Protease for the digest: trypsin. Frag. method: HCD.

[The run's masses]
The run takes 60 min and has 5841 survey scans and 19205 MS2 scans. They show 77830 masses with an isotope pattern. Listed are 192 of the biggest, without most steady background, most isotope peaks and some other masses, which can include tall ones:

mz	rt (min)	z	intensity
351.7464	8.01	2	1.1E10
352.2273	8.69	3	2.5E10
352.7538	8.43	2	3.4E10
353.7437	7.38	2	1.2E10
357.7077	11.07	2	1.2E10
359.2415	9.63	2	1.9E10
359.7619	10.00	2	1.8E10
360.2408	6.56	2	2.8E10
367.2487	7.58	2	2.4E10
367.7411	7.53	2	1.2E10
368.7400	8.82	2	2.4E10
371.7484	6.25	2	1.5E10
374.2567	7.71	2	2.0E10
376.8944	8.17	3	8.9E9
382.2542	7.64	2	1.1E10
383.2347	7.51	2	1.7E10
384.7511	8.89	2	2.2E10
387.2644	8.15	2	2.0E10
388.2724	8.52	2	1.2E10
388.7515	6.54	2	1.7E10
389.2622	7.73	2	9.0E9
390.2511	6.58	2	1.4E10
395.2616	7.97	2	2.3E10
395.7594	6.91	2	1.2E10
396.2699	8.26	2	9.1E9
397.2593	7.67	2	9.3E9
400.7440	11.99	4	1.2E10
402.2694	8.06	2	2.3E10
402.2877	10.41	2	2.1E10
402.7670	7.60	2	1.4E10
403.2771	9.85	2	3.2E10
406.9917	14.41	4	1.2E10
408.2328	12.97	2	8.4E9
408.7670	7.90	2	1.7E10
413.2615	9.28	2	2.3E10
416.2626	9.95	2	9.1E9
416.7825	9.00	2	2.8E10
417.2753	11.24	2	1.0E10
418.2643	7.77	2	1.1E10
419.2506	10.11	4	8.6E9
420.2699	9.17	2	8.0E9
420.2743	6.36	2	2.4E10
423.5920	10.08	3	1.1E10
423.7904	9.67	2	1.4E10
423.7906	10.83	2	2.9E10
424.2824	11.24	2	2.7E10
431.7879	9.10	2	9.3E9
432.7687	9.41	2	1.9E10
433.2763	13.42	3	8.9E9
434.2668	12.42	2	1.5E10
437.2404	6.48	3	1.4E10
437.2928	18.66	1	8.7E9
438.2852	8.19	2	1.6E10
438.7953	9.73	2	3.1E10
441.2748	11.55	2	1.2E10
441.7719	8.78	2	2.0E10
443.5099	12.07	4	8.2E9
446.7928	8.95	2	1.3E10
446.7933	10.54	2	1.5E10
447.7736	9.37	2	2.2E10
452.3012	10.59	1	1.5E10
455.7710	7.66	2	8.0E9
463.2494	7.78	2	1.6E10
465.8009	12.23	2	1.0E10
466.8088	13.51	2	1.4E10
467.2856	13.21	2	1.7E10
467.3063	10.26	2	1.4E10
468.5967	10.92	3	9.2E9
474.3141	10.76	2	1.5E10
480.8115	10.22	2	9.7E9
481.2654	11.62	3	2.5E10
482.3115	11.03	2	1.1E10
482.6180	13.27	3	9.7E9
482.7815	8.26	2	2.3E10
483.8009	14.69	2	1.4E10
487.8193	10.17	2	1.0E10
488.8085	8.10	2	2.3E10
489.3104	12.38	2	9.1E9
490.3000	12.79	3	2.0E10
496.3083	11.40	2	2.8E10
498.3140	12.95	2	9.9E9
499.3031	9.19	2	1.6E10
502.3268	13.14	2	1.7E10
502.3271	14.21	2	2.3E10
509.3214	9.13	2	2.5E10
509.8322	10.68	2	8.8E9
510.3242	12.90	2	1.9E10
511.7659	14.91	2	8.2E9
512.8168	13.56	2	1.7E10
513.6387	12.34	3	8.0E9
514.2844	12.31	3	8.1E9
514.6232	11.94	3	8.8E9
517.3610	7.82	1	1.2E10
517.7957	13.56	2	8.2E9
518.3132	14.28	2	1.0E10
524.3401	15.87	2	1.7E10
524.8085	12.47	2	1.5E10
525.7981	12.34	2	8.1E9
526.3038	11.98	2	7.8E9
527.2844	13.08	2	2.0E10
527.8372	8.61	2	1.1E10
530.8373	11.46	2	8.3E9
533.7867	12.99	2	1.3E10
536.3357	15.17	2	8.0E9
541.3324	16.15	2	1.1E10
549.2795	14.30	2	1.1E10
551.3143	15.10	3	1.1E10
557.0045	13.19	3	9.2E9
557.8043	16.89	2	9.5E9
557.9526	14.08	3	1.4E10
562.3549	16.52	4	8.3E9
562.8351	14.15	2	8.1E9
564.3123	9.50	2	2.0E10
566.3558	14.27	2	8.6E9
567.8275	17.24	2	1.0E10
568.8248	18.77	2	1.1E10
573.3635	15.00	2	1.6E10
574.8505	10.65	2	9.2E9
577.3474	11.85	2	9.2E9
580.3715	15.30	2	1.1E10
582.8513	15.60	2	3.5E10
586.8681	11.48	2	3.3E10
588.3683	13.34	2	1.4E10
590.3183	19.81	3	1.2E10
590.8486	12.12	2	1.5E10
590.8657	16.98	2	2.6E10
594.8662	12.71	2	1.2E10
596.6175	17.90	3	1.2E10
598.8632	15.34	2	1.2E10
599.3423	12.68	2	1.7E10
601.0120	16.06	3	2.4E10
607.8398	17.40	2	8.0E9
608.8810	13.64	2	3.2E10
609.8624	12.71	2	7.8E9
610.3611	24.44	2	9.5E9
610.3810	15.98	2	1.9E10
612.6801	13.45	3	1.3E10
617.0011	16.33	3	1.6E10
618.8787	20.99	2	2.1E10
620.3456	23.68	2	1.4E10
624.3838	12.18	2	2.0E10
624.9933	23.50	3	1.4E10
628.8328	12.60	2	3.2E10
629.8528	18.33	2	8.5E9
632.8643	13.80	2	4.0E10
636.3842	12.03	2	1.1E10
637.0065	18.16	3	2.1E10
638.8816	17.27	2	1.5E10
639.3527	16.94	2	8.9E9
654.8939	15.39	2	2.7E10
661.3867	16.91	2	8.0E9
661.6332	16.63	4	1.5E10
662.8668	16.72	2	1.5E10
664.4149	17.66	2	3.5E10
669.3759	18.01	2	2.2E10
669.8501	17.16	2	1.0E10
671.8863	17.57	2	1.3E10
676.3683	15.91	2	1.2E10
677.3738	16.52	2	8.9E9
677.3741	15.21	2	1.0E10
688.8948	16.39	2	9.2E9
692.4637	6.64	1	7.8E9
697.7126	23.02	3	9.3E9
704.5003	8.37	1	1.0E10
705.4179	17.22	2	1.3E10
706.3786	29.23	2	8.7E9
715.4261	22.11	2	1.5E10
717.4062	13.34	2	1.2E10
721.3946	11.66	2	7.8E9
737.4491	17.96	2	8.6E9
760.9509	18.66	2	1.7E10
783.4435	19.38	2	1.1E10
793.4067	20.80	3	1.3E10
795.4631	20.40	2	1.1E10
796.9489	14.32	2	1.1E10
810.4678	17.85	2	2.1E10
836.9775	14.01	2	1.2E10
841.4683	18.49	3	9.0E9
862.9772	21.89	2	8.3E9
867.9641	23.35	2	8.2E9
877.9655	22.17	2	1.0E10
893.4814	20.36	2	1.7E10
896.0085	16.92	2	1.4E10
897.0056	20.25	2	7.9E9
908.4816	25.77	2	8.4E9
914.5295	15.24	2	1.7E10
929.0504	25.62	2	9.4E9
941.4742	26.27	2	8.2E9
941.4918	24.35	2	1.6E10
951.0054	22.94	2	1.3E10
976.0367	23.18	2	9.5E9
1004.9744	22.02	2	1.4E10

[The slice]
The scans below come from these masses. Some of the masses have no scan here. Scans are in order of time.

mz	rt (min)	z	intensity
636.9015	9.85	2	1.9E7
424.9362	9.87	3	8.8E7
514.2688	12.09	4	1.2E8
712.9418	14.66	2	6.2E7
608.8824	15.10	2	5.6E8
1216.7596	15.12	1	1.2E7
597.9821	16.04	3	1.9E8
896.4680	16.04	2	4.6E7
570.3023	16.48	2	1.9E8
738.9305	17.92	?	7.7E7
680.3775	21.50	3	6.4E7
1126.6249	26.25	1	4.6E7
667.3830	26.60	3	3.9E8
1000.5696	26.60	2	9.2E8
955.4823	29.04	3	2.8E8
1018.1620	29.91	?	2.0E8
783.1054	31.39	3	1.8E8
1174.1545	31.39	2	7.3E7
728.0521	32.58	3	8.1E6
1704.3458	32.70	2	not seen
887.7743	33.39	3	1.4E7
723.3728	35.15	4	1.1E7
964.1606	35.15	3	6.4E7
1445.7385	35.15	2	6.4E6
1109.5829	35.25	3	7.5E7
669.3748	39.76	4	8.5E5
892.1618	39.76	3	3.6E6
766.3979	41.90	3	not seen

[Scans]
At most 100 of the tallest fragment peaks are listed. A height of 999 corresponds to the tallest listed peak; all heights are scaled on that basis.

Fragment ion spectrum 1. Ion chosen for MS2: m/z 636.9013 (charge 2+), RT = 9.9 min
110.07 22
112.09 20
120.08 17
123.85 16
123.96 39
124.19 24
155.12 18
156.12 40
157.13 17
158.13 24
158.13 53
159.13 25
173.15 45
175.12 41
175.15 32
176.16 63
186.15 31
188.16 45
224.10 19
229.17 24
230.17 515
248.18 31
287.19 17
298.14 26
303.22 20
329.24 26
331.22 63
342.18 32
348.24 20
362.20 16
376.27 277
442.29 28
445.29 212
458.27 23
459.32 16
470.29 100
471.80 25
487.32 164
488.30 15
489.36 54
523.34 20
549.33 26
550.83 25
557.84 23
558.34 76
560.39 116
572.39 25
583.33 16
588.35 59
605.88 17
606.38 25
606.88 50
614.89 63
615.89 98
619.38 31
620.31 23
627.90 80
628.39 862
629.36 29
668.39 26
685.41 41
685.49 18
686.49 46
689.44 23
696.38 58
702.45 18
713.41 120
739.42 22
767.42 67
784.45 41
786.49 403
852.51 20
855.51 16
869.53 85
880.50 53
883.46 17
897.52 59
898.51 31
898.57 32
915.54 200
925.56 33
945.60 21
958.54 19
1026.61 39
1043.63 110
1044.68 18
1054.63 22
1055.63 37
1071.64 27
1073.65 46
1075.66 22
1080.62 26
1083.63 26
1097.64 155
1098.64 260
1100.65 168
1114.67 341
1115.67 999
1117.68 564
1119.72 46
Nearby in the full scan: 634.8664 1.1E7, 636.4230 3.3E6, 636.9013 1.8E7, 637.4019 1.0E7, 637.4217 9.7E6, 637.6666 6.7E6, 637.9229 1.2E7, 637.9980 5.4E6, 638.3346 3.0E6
Possible peptides:
1. [TMT6plex]-TRPEALK[TMT6plex] - 0.99
Peak assignments: 628.39: precursor-NH3^2, 230.17: tag ion, 786.49: y5, 376.27: y1, 487.32: b2, 713.41: b4, 560.39: y3, 470.29: b2-NH3, 869.53: a6, 627.90: precursor-H2O^2, 767.42: b5-NH3, 331.22: b1, 897.52: b6, 696.38: b4-NH3, 489.36: y2, 880.50: b6-NH3, 784.45: b5, 685.41: a4, 925.56: y6-NH3, 298.14: PEA internal, 471.80: y6^2, 689.44: y4, 303.22: a1, 112.09: imm(R-NH3), 459.32: a2

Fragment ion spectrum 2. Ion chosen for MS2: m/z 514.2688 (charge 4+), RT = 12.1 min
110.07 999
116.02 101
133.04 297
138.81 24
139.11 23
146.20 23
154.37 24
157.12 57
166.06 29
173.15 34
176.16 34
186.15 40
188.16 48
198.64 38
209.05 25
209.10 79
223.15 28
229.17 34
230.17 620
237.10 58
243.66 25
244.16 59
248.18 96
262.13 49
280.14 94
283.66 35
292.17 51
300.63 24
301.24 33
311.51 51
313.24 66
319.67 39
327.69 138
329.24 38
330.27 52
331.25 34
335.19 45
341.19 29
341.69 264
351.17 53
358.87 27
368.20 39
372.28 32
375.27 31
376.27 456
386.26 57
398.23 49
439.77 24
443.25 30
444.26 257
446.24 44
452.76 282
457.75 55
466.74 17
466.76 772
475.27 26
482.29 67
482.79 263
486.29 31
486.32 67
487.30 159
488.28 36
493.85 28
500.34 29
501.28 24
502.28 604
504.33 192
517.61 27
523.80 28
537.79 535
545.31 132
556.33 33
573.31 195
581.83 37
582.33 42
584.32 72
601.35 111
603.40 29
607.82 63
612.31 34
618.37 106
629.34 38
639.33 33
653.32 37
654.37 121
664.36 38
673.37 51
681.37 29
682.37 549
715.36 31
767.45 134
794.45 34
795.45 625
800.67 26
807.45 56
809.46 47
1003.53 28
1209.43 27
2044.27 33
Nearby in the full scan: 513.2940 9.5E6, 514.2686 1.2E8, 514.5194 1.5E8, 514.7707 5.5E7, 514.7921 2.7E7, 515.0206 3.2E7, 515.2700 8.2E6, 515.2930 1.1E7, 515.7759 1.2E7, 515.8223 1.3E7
Possible peptides:
1. [TMT6plex]-VDTHIHAAAC[Carbamidomethyl]MNQK[TMT6plex] - 0.99
Peak assignments: 110.07: imm(H), 466.76: b6^2, 795.45: b5, 230.17: tag ion, 502.28: b7^2, 682.37: b4, 537.79: b8^2, 376.27: y1, 133.04: imm(C(cam)), 341.69: b4^2, 444.26: b2, 573.31: b9^2, 504.33: y2, 487.30: y2-NH3, 767.45: a5, 545.31: b3, 654.37: a4, 601.35: y3-NH3, 618.37: y3, 280.14: HAA internal, 209.10: HA internal, 486.32: y2-H2O, 244.16: y2-NH3^2, 457.75: b6-H2O^2, 351.17: HAAA internal, 311.51: b6^3, 398.23: b5^2, 335.19: b7^3, 664.36: b4-H2O, 329.24: b1, 653.32: b10^2, 301.24: a1, 358.87: b8^3

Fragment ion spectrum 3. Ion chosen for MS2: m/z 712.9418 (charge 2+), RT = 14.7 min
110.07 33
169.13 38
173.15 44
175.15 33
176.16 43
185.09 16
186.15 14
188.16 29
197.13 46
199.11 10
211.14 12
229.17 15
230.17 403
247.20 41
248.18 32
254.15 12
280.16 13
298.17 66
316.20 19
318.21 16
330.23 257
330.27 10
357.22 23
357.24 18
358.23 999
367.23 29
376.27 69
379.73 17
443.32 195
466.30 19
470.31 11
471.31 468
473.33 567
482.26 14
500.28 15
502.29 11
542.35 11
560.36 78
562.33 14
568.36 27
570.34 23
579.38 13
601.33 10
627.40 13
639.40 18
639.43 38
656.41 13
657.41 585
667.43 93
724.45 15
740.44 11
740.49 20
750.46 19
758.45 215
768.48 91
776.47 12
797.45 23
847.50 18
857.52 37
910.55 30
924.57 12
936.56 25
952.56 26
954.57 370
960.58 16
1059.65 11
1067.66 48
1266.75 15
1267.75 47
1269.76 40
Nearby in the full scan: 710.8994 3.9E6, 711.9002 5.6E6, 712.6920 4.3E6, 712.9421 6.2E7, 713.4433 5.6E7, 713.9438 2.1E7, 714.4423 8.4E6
Possible peptides:
1. [TMT6plex]-QIPVTPSPK[TMT6plex] - 0.99
Peak assignments: 358.23: b1, 657.41: y4, 473.33: y2, 471.31: b2, 230.17: tag ion, 954.57: y7, 330.23: a1, 758.45: y5, 443.32: a2, 667.43: b4, 768.48: b5, 560.36: y3, 376.27: y1, 298.17: PVT internal, 1067.66: y8, 197.13: PV internal, 169.13: PV-CO internal, 639.43: a4, 857.52: y6, 568.36: b3, 952.56: b7, 936.56: y7-H2O, 750.46: b5-H2O, 639.40: y4-H2O, 379.73: y5^2, 185.09: PS internal, 482.26: PVTPS internal, 280.16: PVT-H2O internal, 211.14: IP internal, 924.57: a7, 542.35: y3-H2O, 740.44: y5-H2O, 199.11: TP internal

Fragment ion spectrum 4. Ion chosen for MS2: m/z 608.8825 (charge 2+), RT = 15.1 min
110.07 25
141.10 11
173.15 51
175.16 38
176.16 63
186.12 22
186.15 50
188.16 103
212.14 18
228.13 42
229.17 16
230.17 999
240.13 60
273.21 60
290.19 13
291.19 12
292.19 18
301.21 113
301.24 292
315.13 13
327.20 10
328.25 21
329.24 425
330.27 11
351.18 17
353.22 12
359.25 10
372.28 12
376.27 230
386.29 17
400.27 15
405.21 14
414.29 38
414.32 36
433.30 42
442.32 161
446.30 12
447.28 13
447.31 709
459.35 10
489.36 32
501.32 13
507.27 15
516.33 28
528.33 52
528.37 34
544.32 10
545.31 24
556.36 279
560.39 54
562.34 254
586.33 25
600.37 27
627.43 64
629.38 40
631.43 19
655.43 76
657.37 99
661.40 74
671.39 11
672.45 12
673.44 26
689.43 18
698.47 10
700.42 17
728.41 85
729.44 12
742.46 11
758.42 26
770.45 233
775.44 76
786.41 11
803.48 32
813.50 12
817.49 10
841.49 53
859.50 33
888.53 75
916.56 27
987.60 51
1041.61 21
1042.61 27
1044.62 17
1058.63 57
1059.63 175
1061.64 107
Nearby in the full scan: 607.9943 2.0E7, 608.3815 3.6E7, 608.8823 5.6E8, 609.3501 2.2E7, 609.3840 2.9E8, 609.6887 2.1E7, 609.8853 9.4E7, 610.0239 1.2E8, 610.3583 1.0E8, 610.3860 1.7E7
Possible peptides:
1. [TMT6plex]-VINVN[Deamidated]AK[TMT6plex] - 0.99
Peak assignments: 230.17: tag ion, 447.31: y2, 329.24: b1, 301.24: a1, 556.36: b3, 562.34: y3, 770.45: b5, 376.27: y1, 442.32: b2, 775.44: y5, 655.43: b4, 888.53: y6, 661.40: y4, 627.43: a4, 841.49: b6, 228.13: IN internal, 414.32: a2, 528.37: a3, 600.37: precursor-NH3^2, 758.42: y5-NH3, 545.31: y3-NH3, 813.50: a6, 742.46: a5, 544.32: y3-H2O, 359.25: y1-NH3, 327.20: INV internal

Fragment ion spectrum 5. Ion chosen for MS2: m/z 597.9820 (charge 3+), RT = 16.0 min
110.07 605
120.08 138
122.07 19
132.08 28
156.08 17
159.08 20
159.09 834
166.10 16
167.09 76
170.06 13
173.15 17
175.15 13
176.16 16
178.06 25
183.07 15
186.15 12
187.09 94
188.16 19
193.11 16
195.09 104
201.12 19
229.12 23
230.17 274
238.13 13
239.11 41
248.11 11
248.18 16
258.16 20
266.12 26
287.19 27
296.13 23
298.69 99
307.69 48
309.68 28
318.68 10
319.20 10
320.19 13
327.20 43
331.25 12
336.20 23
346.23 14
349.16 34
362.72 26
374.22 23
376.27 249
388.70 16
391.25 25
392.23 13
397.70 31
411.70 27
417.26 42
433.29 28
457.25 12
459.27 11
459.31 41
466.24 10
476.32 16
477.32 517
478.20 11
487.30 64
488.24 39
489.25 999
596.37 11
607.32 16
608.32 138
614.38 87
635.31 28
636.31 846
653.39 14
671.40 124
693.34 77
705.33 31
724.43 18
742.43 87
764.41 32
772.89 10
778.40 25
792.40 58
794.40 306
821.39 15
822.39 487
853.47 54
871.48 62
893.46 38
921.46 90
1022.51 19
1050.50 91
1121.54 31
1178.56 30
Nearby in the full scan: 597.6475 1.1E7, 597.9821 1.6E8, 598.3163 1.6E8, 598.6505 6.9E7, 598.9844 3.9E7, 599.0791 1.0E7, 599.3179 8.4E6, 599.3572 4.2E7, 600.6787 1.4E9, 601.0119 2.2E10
Possible peptides:
1. [TMT6plex]-GSDFWVEAGHTK[TMT6plex] - 0.99
Peak assignments: 489.25: b3, 636.31: b4, 159.09: imm(W), 110.07: imm(H), 477.32: y2, 822.39: b5, 794.40: a5, 230.17: tag ion, 376.27: y1, 608.32: a4, 120.08: imm(F), 671.40: y4, 195.09: GH internal, 298.69: y3-H2O^2, 1050.50: b7, 921.46: b6, 742.43: y5, 614.38: y3, 167.09: GH-CO internal, 871.48: y6, 853.47: y6-H2O, 307.69: y3^2, 327.20: y4-H2O^2, 239.11: HT internal, 459.31: y2-H2O, 893.46: a6, 1121.54: b8, 1178.56: b9, 287.19: b1, 362.72: y5-H2O^2, 266.12: AGH internal, 374.22: b2, 229.12: VE internal, 296.13: GHT internal, 336.20: y4^2, 201.12: VE-CO internal, 1022.51: a7, 724.43: y5-H2O, 346.23: a2, 653.39: y4-H2O, 596.37: y3-H2O

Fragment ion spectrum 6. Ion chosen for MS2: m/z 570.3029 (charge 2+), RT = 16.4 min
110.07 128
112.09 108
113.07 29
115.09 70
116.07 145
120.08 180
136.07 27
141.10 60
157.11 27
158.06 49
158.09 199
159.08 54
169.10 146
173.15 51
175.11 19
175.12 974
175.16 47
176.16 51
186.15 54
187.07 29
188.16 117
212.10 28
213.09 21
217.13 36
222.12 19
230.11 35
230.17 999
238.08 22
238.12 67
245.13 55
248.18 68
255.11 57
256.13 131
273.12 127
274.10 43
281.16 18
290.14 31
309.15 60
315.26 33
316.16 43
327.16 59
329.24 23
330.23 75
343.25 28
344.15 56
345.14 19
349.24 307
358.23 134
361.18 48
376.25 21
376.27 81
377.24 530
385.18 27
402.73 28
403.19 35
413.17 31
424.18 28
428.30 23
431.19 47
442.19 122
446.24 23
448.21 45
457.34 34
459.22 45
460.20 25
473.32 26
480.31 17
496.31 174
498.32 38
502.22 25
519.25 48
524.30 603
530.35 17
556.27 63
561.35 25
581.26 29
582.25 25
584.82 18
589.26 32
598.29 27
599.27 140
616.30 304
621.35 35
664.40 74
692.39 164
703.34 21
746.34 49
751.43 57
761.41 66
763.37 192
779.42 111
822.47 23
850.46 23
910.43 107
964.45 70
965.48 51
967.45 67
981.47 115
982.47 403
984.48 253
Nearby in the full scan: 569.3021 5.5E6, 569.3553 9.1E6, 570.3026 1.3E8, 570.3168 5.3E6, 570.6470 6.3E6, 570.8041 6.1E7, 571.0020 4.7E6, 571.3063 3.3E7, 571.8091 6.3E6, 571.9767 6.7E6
Possible peptides:
1. [TMT6plex]-FFPASADR - 0.99
Peak assignments: 230.17: tag ion, 175.12: y1, 524.30: b2, 377.24: b1, 349.24: a1, 616.30: y6, 158.09: y1-NH3, 763.37: y7, 120.08: imm(F), 496.31: a2, 692.39: b4, 169.10: PA internal, 599.27: y6-NH3, 256.13: PAS internal, 273.12: y2-NH3, 442.19: PASAD internal, 779.42: b5, 112.09: imm(R-NH3), 664.40: a4, 238.12: PAS-H2O internal, 761.41: b5-H2O, 141.10: PA-CO internal, 327.16: PASA internal, 751.43: a5, 344.15: y3-NH3, 245.13: FP internal, 159.08: AS internal, 965.48: b7, 746.34: y7-NH3, 361.18: y3, 519.25: y5, 431.19: y4-NH3, 448.21: y4, 316.16: FPA internal, 274.10: SAD internal, 217.13: FP-CO internal, 621.35: b3, 403.19: FPAS internal, 230.11: ASA internal, 290.14: y2, 187.07: AD internal, 212.10: ASA-H2O internal, 157.11: y1-H2O, 598.29: y6-H2O, 502.22: y5-NH3, 850.46: b6, 822.47: a6, 345.14: ASAD internal

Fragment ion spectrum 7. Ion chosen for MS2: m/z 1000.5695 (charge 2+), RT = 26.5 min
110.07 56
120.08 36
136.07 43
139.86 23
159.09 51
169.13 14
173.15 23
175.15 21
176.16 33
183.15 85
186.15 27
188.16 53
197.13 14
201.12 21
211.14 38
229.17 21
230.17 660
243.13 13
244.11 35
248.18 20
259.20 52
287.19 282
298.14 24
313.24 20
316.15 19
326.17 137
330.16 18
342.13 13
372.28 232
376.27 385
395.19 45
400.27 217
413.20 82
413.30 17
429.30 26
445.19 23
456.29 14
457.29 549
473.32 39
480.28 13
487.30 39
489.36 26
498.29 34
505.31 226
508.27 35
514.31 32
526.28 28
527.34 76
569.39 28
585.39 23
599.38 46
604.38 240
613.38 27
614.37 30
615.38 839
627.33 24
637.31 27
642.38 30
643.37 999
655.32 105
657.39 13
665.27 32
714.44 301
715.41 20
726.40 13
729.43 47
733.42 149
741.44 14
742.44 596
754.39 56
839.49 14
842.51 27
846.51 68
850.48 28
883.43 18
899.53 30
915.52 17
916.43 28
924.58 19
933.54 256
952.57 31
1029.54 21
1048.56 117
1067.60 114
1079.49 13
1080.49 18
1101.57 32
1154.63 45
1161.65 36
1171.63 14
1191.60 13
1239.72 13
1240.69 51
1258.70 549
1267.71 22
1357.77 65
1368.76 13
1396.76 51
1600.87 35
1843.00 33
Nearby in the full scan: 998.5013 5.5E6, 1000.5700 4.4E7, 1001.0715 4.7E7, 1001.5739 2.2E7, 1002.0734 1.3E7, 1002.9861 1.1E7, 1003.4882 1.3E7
Possible peptides:
1. [TMT6plex]-GIGWVPIDSLEVEK[TMT6plex] - 0.99
Peak assignments: 643.37: b4, 615.38: a4, 230.17: tag ion, 742.44: b5, 457.29: b3, 1258.70: y9, 376.27: y1, 714.44: a5, 287.19: b1, 933.54: y6, 604.38: y3, 372.28: a2, 505.31: y2, 400.27: b2, 733.42: y4, 326.17: PID internal, 1048.56: y7, 1067.60: b8, 655.32: PIDSLE internal, 183.15: PI-CO internal, 413.20: PIDS internal, 846.51: y5, 1357.77: y10, 259.20: a1, 1240.69: y9-H2O, 159.09: imm(W), 1396.76: b11, 1154.63: b9, 487.30: y2-H2O, 211.14: PI internal, 1161.65: y8, 244.11: GW internal, 1600.87: y12, 952.57: b7, 526.28: PIDSL internal, 429.30: a3, 298.14: IDS-H2O internal, 445.19: DSLE internal, 1267.71: b10, 201.12: SL internal, 715.41: y4-H2O, 924.58: a7, 316.15: IDS internal, 330.16: SLE internal, 915.52: y6-H2O, 839.49: b6, 197.13: VP internal, 169.13: VP-CO internal, 1368.76: a11, 243.13: LE internal, 1239.72: a10

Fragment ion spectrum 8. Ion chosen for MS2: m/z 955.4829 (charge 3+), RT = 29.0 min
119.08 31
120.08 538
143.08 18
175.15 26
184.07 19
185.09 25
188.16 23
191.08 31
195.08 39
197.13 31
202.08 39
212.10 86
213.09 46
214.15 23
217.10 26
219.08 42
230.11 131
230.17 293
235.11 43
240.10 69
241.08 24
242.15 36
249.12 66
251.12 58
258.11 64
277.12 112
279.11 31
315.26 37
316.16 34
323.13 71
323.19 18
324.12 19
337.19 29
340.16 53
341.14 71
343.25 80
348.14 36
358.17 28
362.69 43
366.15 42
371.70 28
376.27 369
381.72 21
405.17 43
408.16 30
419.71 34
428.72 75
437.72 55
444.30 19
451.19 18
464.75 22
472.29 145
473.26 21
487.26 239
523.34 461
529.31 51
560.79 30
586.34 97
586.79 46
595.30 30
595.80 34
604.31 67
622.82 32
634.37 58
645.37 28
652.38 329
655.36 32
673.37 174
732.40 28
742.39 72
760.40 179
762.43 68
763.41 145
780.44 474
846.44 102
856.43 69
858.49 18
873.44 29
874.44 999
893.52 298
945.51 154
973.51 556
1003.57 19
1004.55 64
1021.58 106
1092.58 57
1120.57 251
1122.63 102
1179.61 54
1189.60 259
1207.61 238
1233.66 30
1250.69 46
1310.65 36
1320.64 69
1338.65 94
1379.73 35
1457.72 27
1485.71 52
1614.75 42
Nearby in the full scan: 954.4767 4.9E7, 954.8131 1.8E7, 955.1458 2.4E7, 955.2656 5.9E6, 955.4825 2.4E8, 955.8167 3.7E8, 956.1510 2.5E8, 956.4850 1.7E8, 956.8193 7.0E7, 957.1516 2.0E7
Possible peptides:
1. [TMT6plex]-LEGGSSNVFSMFEQTQIQEFK[TMT6plex] - 0.50
2. [TMT6plex]-IEGGSSNVFSMFEQTQIQEFK[TMT6plex] - 0.50
Leucine and isoleucine cannot be told apart here.
Peak assignments under the best match: 874.44: b7, 973.51: b8, 120.08: imm(F), 780.44: y4, 523.34: y2, 376.27: y1, 652.38: y3, 893.52: y5, 230.17: tag ion, 1189.60: b10-H2O, 1120.57: b9, 1207.61: b10, 760.40: b6, 673.37: b5, 945.51: a8, 763.41: y4-NH3, 472.29: b2, 230.11: QT internal, 277.12: FE internal, 1021.58: y6, 846.44: a7, 1122.63: y7, 586.34: b4, 1338.65: b11, 212.10: QT-H2O internal, 343.25: b1, 742.39: b6-H2O, 856.43: b7-H2O, 1320.64: b11-H2O, 240.10: EQ-H2O internal, 762.43: y4-H2O, 249.12: FE-CO internal, 258.11: EQ internal, 1004.55: y6-NH3, 251.12: MF-CO internal, 634.37: y3-H2O, 1092.58: a9, 1179.61: a10, 340.16: QTQ-H2O internal, 1485.71: b12, 529.31: b3, 1250.69: y8, 405.17: FEQ internal, 235.11: FS internal, 1614.75: b13, 366.15: FSM internal, 219.08: SM internal, 202.08: SN internal, 315.26: a1, 242.15: QI internal, 1310.65: a11, 348.14: FSM-H2O internal, 1379.73: y9, 655.36: b5-H2O, 279.11: MF internal, 191.08: SM-CO internal, 1233.66: y8-NH3, 408.16: MFE internal, 732.40: a6, 645.37: a5, 358.17: QTQ internal, 1457.72: a12, 217.10: FS-H2O internal, 214.15: QI-CO internal, 381.72: y4-H2O^2, 444.30: a2, 184.07: SN-H2O internal, 1003.57: y6-H2O

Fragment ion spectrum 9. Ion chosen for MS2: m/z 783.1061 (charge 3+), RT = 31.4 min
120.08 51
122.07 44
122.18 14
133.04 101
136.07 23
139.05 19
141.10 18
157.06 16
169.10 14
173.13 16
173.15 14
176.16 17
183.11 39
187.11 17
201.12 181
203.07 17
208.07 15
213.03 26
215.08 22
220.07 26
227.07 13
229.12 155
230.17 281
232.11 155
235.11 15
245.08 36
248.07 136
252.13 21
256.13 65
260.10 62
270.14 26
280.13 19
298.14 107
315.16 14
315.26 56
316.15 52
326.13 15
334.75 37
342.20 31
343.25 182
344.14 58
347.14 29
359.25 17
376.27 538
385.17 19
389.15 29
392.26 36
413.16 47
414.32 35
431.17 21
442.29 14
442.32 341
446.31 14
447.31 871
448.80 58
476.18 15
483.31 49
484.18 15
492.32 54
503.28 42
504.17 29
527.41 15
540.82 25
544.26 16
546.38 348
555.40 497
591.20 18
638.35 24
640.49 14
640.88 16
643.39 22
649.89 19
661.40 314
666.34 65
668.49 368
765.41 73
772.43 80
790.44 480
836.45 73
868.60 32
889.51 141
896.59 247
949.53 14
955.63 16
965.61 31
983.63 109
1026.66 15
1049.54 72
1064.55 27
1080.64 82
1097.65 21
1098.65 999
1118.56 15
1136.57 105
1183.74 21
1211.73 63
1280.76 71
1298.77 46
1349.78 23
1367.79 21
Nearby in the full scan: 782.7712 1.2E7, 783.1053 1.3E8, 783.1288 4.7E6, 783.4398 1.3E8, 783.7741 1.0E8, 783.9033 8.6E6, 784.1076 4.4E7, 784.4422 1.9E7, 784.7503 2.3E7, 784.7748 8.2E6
Possible peptides:
1. [TMT6plex]-LVLLDLSDISC[Carbamidomethyl]VEDVAK[TMT6plex] - 0.99
Peak assignments: 1098.65: b8, 447.31: y2, 376.27: y1, 555.40: b3, 790.44: y5, 668.49: b4, 546.38: y3, 442.32: b2, 661.40: y4, 230.17: tag ion, 896.59: b6, 343.25: b1, 201.12: LS internal, 232.11: C[Carbamidomethyl]V-CO internal, 229.12: LD internal, 889.51: y6, 248.07: SC[Carbamidomethyl] internal, 983.63: b7, 298.14: DLS-H2O internal, 1136.57: y8, 133.04: imm(C(cam)), 1080.64: b8-H2O, 772.43: y5-H2O, 1049.54: y7, 1280.76: b10-H2O, 1211.73: b9, 260.10: C[Carbamidomethyl]V internal, 344.14: VED internal, 315.26: a1, 316.15: DLS internal, 1298.77: b10, 183.11: LS-H2O internal, 245.08: ED internal, 414.32: a2, 868.60: a6, 342.20: LLD internal, 965.61: b7-H2O, 504.17: C[Carbamidomethyl]VED internal, 347.14: SC[Carbamidomethyl]V internal, 389.15: C[Carbamidomethyl]VE internal, 220.07: SC[Carbamidomethyl]-CO internal, 643.39: y4-H2O, 1183.74: a9, 431.17: DLSD internal, 203.07: SD internal, 359.25: y1-NH3, 173.13: LS-CO internal, 955.63: a7, 527.41: a3, 326.13: VED-H2O internal, 476.18: DISC[Carbamidomethyl] internal, 1118.56: y8-H2O, 640.49: a4, 227.07: ED-H2O internal

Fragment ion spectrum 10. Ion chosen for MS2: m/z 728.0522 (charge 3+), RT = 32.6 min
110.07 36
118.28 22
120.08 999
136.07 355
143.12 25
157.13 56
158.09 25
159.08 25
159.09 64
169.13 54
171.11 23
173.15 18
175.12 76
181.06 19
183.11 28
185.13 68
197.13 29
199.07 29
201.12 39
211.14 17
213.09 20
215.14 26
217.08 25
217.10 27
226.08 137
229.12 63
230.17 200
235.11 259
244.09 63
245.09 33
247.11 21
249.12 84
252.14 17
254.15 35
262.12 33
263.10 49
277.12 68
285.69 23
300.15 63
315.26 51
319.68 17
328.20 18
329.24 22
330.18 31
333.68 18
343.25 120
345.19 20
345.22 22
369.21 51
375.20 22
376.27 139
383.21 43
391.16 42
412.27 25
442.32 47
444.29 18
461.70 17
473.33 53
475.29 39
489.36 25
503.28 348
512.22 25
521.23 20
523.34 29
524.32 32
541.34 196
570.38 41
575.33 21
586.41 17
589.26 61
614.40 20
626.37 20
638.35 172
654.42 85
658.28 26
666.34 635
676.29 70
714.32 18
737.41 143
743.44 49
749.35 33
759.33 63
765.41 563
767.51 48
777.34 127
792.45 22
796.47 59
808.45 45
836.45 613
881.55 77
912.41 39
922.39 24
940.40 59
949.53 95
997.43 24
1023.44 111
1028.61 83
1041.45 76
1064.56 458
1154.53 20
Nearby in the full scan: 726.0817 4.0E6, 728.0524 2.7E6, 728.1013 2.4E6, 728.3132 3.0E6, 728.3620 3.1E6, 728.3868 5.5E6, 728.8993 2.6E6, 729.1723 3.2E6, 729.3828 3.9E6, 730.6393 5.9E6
Possible peptides:
1. [TMT6plex]-DEDSTYTLFNLIPVGLR - 0.99
Peak assignments: 120.08: imm(F), 136.07: imm(Y), 230.17: tag ion, 541.34: y5, 777.34: b5, 1023.44: b7-H2O, 654.42: y6, 1028.61: y9, 881.55: y8, 1041.45: b7, 175.12: y1, 676.29: b4, 759.33: b5-H2O, 589.26: b3, 940.40: b6, 767.51: y7, 912.41: a6, 254.15: PVG internal, 749.35: a5, 524.32: y5-NH3, 658.28: b4-H2O, 158.09: y1-NH3, 922.39: b6-H2O, 375.20: LFN internal, 345.22: y3, 1154.53: b8, 345.19: b1, 328.20: y3-NH3, 444.29: y4

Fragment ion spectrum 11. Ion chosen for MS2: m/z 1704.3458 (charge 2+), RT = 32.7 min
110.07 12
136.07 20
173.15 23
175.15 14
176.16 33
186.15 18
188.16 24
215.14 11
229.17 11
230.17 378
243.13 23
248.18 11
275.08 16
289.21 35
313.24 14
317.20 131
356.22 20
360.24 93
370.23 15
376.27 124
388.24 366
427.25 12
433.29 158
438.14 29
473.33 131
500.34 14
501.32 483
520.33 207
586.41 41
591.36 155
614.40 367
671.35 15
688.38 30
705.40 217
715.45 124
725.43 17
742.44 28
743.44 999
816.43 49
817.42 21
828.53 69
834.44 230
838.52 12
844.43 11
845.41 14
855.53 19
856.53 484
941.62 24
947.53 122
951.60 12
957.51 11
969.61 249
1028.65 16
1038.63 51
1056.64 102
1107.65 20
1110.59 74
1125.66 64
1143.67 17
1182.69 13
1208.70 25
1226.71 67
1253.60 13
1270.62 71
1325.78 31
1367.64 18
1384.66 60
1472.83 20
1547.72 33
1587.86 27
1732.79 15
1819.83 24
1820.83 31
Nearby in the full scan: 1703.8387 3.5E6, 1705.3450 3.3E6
Possible peptides:
1. [TMT6plex]-SAILEILSSTVEDSGQYNC[Carbamidomethyl]YIENASGK[TMT6plex] via the M+1 peak - 0.99
Peak assignments: 743.44: b5, 856.53: b6, 501.32: b3, 230.17: tag ion, 614.40: b4, 388.24: b2, 969.61: b7, 834.44: y6, 705.40: y5, 520.33: y3, 433.29: y2, 591.36: y4, 473.33: a3, 317.20: b1, 376.27: y1, 715.45: a5, 947.53: y7, 1056.64: b8, 360.24: a2, 1110.59: y8, 1270.62: y9, 828.53: a6, 1226.71: b10-H2O, 1125.66: b9-H2O, 1384.66: y10, 1038.63: b8-H2O, 816.43: y6-H2O, 586.41: a4, 289.21: a1, 1547.72: y11, 1325.78: b11-H2O, 1820.83: y14 iso1, 688.38: y5-NH3, 438.14: YNC[Carbamidomethyl] internal, 1587.86: b13, 941.62: a7, 1819.83: y14, 243.13: LE internal, 817.42: y6-NH3, 136.07: imm(Y), 356.22: ILE internal, 1472.83: b12, 1367.64: y10-NH3, 725.43: b5-H2O, 1143.67: b9, 275.08: NC[Carbamidomethyl] internal, 1028.65: a8, 1732.79: y13, 370.23: b2-H2O, 1253.60: y9-NH3, 838.52: b6-H2O, 951.60: b7-H2O, 427.25: AILE internal, 215.14: LE-CO internal

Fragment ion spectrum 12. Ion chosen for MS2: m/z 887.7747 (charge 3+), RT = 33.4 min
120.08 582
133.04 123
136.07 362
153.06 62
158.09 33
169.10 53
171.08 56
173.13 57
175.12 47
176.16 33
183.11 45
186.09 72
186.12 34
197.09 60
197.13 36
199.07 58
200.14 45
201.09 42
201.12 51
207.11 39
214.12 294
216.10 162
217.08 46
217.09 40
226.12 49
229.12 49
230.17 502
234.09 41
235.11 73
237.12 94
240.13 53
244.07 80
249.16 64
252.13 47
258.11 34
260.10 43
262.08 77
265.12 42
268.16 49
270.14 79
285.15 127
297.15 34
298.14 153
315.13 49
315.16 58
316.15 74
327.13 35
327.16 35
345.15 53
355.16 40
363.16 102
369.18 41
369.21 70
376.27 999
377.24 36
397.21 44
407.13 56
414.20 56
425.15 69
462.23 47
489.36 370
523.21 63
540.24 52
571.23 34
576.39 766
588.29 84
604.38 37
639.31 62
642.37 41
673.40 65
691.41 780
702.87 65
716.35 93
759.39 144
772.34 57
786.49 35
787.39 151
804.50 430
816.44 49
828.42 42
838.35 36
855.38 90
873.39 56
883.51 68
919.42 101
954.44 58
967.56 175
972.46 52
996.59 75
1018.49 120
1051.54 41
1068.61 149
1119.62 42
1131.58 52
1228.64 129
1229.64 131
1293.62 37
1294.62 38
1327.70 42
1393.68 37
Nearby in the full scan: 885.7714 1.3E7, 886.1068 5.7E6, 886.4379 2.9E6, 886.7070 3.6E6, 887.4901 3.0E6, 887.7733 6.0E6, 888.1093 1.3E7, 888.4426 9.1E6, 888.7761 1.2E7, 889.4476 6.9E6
Possible peptides:
1. VNAEGSVDTVFSQVC[Carbamidomethyl]TYLDSLK[TMT6plex] - 0.99
Peak assignments: 376.27: y1, 691.41: y4, 576.39: y3, 120.08: imm(F), 230.17: tag ion, 804.50: y5, 489.36: y2, 136.07: imm(Y), 214.12: b2, 967.56: y6, 216.10: SQ internal, 298.14: VDT-H2O internal, 1068.61: y7, 1229.64: y8 iso1, 1228.64: y8, 285.15: b3, 133.04: imm(C(cam)), 363.16: FSQ internal, 237.12: TY-CO internal, 855.38: b9-H2O, 244.07: C[Carbamidomethyl]T-H2O internal, 262.08: C[Carbamidomethyl]T internal, 316.15: VDT internal, 235.11: FS internal, 186.09: NA internal, 425.15: C[Carbamidomethyl]TY internal, 673.40: y4-H2O, 639.31: b7-H2O, 197.09: b2-NH3, 315.16: SQV internal, 199.07: DT-H2O internal, 954.44: b10-H2O, 173.13: TV-CO internal, 772.34: b8, 407.13: C[Carbamidomethyl]TY-H2O internal, 873.39: b9, 414.20: b4, 345.15: FSQ-H2O internal, 540.24: b6-H2O, 972.46: b10, 201.12: TV internal, 229.12: LD internal, 315.13: NAE internal, 462.23: VFSQ internal, 217.08: DT internal, 183.11: TV-H2O internal, 260.10: VC[Carbamidomethyl] internal, 1327.70: y9, 201.09: AE internal, 265.12: TY internal, 234.09: C[Carbamidomethyl]T-CO internal, 217.09: FS-H2O internal, 207.11: FS-CO internal, 786.49: y5-H2O, 186.12: a2, 297.15: SQV-H2O internal, 258.11: AEG internal, 158.09: NA-CO internal

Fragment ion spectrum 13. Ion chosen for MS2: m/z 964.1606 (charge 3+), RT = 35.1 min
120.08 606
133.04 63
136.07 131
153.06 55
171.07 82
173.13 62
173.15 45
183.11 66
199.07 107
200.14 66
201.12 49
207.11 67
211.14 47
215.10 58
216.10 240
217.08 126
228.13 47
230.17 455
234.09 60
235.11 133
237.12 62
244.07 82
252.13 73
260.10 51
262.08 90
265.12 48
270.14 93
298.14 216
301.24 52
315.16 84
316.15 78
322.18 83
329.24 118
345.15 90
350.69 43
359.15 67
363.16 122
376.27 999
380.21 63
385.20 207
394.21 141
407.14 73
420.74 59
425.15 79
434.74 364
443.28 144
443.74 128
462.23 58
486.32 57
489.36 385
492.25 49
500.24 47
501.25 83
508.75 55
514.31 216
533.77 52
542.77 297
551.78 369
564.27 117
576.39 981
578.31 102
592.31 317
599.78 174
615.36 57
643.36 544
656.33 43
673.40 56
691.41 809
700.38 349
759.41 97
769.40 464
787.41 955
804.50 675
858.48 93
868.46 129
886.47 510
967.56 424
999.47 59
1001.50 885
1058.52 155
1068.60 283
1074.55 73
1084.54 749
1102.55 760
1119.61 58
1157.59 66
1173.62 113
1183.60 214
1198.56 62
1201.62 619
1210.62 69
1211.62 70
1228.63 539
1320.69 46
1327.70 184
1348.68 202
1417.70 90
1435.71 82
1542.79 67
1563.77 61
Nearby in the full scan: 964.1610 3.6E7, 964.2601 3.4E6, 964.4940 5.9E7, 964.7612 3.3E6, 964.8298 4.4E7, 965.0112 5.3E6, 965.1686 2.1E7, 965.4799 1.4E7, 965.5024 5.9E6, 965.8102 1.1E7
Against scan 12, the neutral mass is about 229.16 Da heavier. Recurring here: scan 12's y2, y3, y4, y5, y6, y7, y8 and y9. Shifted by that mass: that scan's b2 to 443.28, b3 to 514.31, b4 to 643.36, b8 to 1001.50, b9 to 1102.55.
Possible peptides:
1. [TMT6plex]-VNAEGSVDTVFSQVC[Carbamidomethyl]TYLDSLK[TMT6plex] - 0.99
Peak assignments: 376.27: y1, 576.39: y3, 787.41: b6, 1001.50: b8, 691.41: y4, 1102.55: b9, 1084.54: b9-H2O, 804.50: y5, 1201.62: b10, 120.08: imm(F), 643.36: b4, 1228.63: y8, 886.47: b7, 769.40: b6-H2O, 230.17: tag ion, 967.56: y6, 489.36: y2, 700.38: b5, 1068.60: y7, 216.10: SQ internal, 298.14: VDT-H2O internal, 514.31: b3, 1183.60: b10-H2O, 1348.68: b11, 1327.70: y9, 443.28: b2, 235.11: FS internal, 136.07: imm(Y), 868.46: b7-H2O, 217.08: DT internal, 363.16: FSQ internal, 329.24: b1, 1173.62: a10, 199.07: DT-H2O internal, 759.41: a6, 858.48: a7, 262.08: C[Carbamidomethyl]T internal, 345.15: FSQ-H2O internal, 1417.70: b12-H2O, 315.16: SQV internal, 1435.71: b12, 244.07: C[Carbamidomethyl]T-H2O internal, 425.15: C[Carbamidomethyl]TY internal, 316.15: VDT internal, 1074.55: a9, 407.14: C[Carbamidomethyl]TY-H2O internal, 1211.62: y8-NH3, 1210.62: y8-H2O, 207.11: FS-CO internal, 1542.79: y11, 359.15: GSVD internal, 200.14: QV-CO internal, 183.11: TV-H2O internal, 133.04: imm(C(cam)), 173.13: TV-CO internal, 237.12: TY-CO internal, 1563.77: b13, 234.09: C[Carbamidomethyl]T-CO internal, 462.23: VFSQ internal, 215.10: VD internal, 486.32: a3, 615.36: a4, 673.40: y4-H2O, 301.24: a1, 260.10: VC[Carbamidomethyl] internal, 201.12: TV internal, 265.12: TY internal, 228.13: QV internal, 1320.69: a11

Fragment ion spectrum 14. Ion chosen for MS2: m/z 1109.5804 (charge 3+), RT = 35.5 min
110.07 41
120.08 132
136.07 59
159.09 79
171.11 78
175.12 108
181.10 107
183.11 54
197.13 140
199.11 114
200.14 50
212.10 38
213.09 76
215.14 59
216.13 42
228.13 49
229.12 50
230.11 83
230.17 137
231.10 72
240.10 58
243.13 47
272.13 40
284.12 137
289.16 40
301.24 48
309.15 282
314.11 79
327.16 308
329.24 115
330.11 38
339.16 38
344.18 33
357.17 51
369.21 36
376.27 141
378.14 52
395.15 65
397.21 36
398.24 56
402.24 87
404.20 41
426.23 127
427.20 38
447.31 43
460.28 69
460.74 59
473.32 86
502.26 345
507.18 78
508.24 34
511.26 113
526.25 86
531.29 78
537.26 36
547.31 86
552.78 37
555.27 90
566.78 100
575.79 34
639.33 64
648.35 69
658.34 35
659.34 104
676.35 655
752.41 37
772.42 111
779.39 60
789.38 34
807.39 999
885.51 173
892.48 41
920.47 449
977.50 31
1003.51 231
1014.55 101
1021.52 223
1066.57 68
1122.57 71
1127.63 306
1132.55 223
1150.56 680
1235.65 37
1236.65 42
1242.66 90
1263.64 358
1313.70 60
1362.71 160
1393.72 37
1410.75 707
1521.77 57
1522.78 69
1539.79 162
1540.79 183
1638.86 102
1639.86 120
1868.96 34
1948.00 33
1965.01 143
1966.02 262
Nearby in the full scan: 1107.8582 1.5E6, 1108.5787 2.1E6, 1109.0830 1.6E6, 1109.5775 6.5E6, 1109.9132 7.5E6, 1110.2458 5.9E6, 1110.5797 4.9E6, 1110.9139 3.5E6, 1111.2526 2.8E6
Possible peptides:
1. [TMT6plex]-VMSEMLTELVPTQVEPADLELLQELNR - 0.99
Peak assignments: 807.39: b5, 1410.75: y12, 1150.56: b8, 676.35: b4, 920.47: b6, 1263.64: b9, 327.16: PTQ internal, 1127.63: y9, 309.15: PTQ-H2O internal, 1966.02: y17 iso1, 1003.51: b7-H2O, 1132.55: b8-H2O, 1021.52: b7, 1540.79: y13 iso1, 885.51: y7, 1539.79: y13, 1362.71: b10, 1965.01: y17, 197.13: VP internal, 284.12: PAD internal, 230.17: tag ion, 426.23: VPTQ internal, 1639.86: y14 iso1, 329.24: b1, 199.11: PT internal, 772.42: y6, 175.12: y1, 181.10: PT-H2O internal, 659.34: y5, 1638.86: y14, 1014.55: y8, 555.27: PTQVE internal, 1242.66: y10, 402.24: y3, 526.25: PADLE internal, 547.31: b3, 230.11: TQ internal, 171.11: PT-CO internal, 531.29: y4, 213.09: TE-H2O internal, 231.10: TE internal, 1122.57: a8, 1522.78: y13-NH3, 460.28: b2, 648.35: a4, 639.33: PADLEL internal, 1313.70: y11, 779.39: a5, 215.14: LT internal, 1521.77: y13-H2O, 357.17: QVE internal, 200.14: QV-CO internal, 229.12: VE internal, 228.13: QV internal, 301.24: a1, 243.13: EL internal, 1236.65: a9 iso1, 892.48: a6, 272.13: y2-NH3, 289.16: y2, 339.16: QVE-H2O internal, 212.10: TQ-H2O internal, 1393.72: y12-NH3, 1235.65: a9, 397.21: VEPA internal, 658.34: b4-H2O, 789.38: b5-H2O, 1948.00: y17-NH3, 344.18: LTE internal

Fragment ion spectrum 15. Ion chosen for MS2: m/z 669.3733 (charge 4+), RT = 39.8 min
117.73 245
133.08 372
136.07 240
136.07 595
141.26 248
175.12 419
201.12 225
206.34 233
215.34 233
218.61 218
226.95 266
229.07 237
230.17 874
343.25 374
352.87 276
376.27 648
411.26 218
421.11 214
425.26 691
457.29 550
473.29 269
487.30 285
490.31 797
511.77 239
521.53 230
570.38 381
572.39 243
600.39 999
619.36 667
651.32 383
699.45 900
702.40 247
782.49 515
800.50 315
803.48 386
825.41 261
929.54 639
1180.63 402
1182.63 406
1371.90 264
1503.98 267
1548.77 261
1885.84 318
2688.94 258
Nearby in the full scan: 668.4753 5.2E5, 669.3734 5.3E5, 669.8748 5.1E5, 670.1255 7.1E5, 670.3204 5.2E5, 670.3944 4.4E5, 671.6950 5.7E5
Possible peptides:
1. [TMT6plex]-ISGLVTEVESLTDAVQALENK[TMT6plex] - 0.99
Peak assignments: 600.39: b4, 699.45: b5, 230.17: tag ion, 490.31: y2, 619.36: y3, 376.27: y1, 929.54: b7, 782.49: b6-H2O, 803.48: y5, 343.25: b1, 800.50: b6, 487.30: b3, 473.29: y2-NH3, 572.39: a4

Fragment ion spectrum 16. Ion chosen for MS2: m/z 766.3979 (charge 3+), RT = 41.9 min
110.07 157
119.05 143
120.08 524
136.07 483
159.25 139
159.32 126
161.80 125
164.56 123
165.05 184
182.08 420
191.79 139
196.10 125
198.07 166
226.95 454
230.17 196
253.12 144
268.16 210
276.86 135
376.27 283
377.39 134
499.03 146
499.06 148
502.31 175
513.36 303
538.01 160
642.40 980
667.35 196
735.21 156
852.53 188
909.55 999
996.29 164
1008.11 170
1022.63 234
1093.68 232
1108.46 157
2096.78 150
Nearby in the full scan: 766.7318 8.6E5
Possible peptides:
1. [TMT6plex]-GLLEPLGLAC[Carbamidomethyl]TFIDDISAY - 0.90
Peak assignments: 909.55: b7, 642.40: b4, 120.08: imm(F), 136.07: imm(Y), 182.08: y1, 513.36: b3, 1022.63: b8, 1093.68: b9, 268.16: PLG internal, 230.17: tag ion, 852.53: b6, 253.12: y2

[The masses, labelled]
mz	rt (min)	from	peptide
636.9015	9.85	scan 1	[TMT6plex]-TRPEALK[TMT6plex]
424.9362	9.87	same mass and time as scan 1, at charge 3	[TMT6plex]-TRPEALK[TMT6plex]
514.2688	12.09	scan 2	[TMT6plex]-VDTHIHAAAC[Carbamidomethyl]MNQK[TMT6plex]
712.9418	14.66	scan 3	[TMT6plex]-QIPVTPSPK[TMT6plex]
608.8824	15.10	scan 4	[TMT6plex]-VINVN[Deamidated]AK[TMT6plex]
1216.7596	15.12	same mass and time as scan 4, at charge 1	[TMT6plex]-VINVN[Deamidated]AK[TMT6plex]
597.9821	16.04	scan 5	[TMT6plex]-GSDFWVEAGHTK[TMT6plex]
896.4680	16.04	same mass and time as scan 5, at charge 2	[TMT6plex]-GSDFWVEAGHTK[TMT6plex]
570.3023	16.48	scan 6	[TMT6plex]-FFPASADR
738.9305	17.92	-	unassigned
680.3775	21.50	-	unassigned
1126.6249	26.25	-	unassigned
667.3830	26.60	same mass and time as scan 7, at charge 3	[TMT6plex]-GIGWVPIDSLEVEK[TMT6plex]
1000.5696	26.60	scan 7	[TMT6plex]-GIGWVPIDSLEVEK[TMT6plex]
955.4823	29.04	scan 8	[TMT6plex]-LEGGSSNVFSMFEQTQIQEFK[TMT6plex] (I or L uncertain)
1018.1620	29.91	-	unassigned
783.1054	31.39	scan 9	[TMT6plex]-LVLLDLSDISC[Carbamidomethyl]VEDVAK[TMT6plex]
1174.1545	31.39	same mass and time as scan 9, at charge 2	[TMT6plex]-LVLLDLSDISC[Carbamidomethyl]VEDVAK[TMT6plex]
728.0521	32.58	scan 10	[TMT6plex]-DEDSTYTLFNLIPVGLR
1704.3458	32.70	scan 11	[TMT6plex]-SAILEILSSTVEDSGQYNC[Carbamidomethyl]YIENASGK[TMT6plex] via the M+1 peak
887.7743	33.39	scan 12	VNAEGSVDTVFSQVC[Carbamidomethyl]TYLDSLK[TMT6plex]
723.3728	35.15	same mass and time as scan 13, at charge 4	[TMT6plex]-VNAEGSVDTVFSQVC[Carbamidomethyl]TYLDSLK[TMT6plex]
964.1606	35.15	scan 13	[TMT6plex]-VNAEGSVDTVFSQVC[Carbamidomethyl]TYLDSLK[TMT6plex]
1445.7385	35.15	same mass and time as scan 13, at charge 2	[TMT6plex]-VNAEGSVDTVFSQVC[Carbamidomethyl]TYLDSLK[TMT6plex]
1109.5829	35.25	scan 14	[TMT6plex]-VMSEMLTELVPTQVEPADLELLQELNR
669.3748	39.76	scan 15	[TMT6plex]-ISGLVTEVESLTDAVQALENK[TMT6plex]
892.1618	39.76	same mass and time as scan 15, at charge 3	[TMT6plex]-ISGLVTEVESLTDAVQALENK[TMT6plex]
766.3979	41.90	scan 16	[TMT6plex]-GLLEPLGLAC[Carbamidomethyl]TFIDDISAY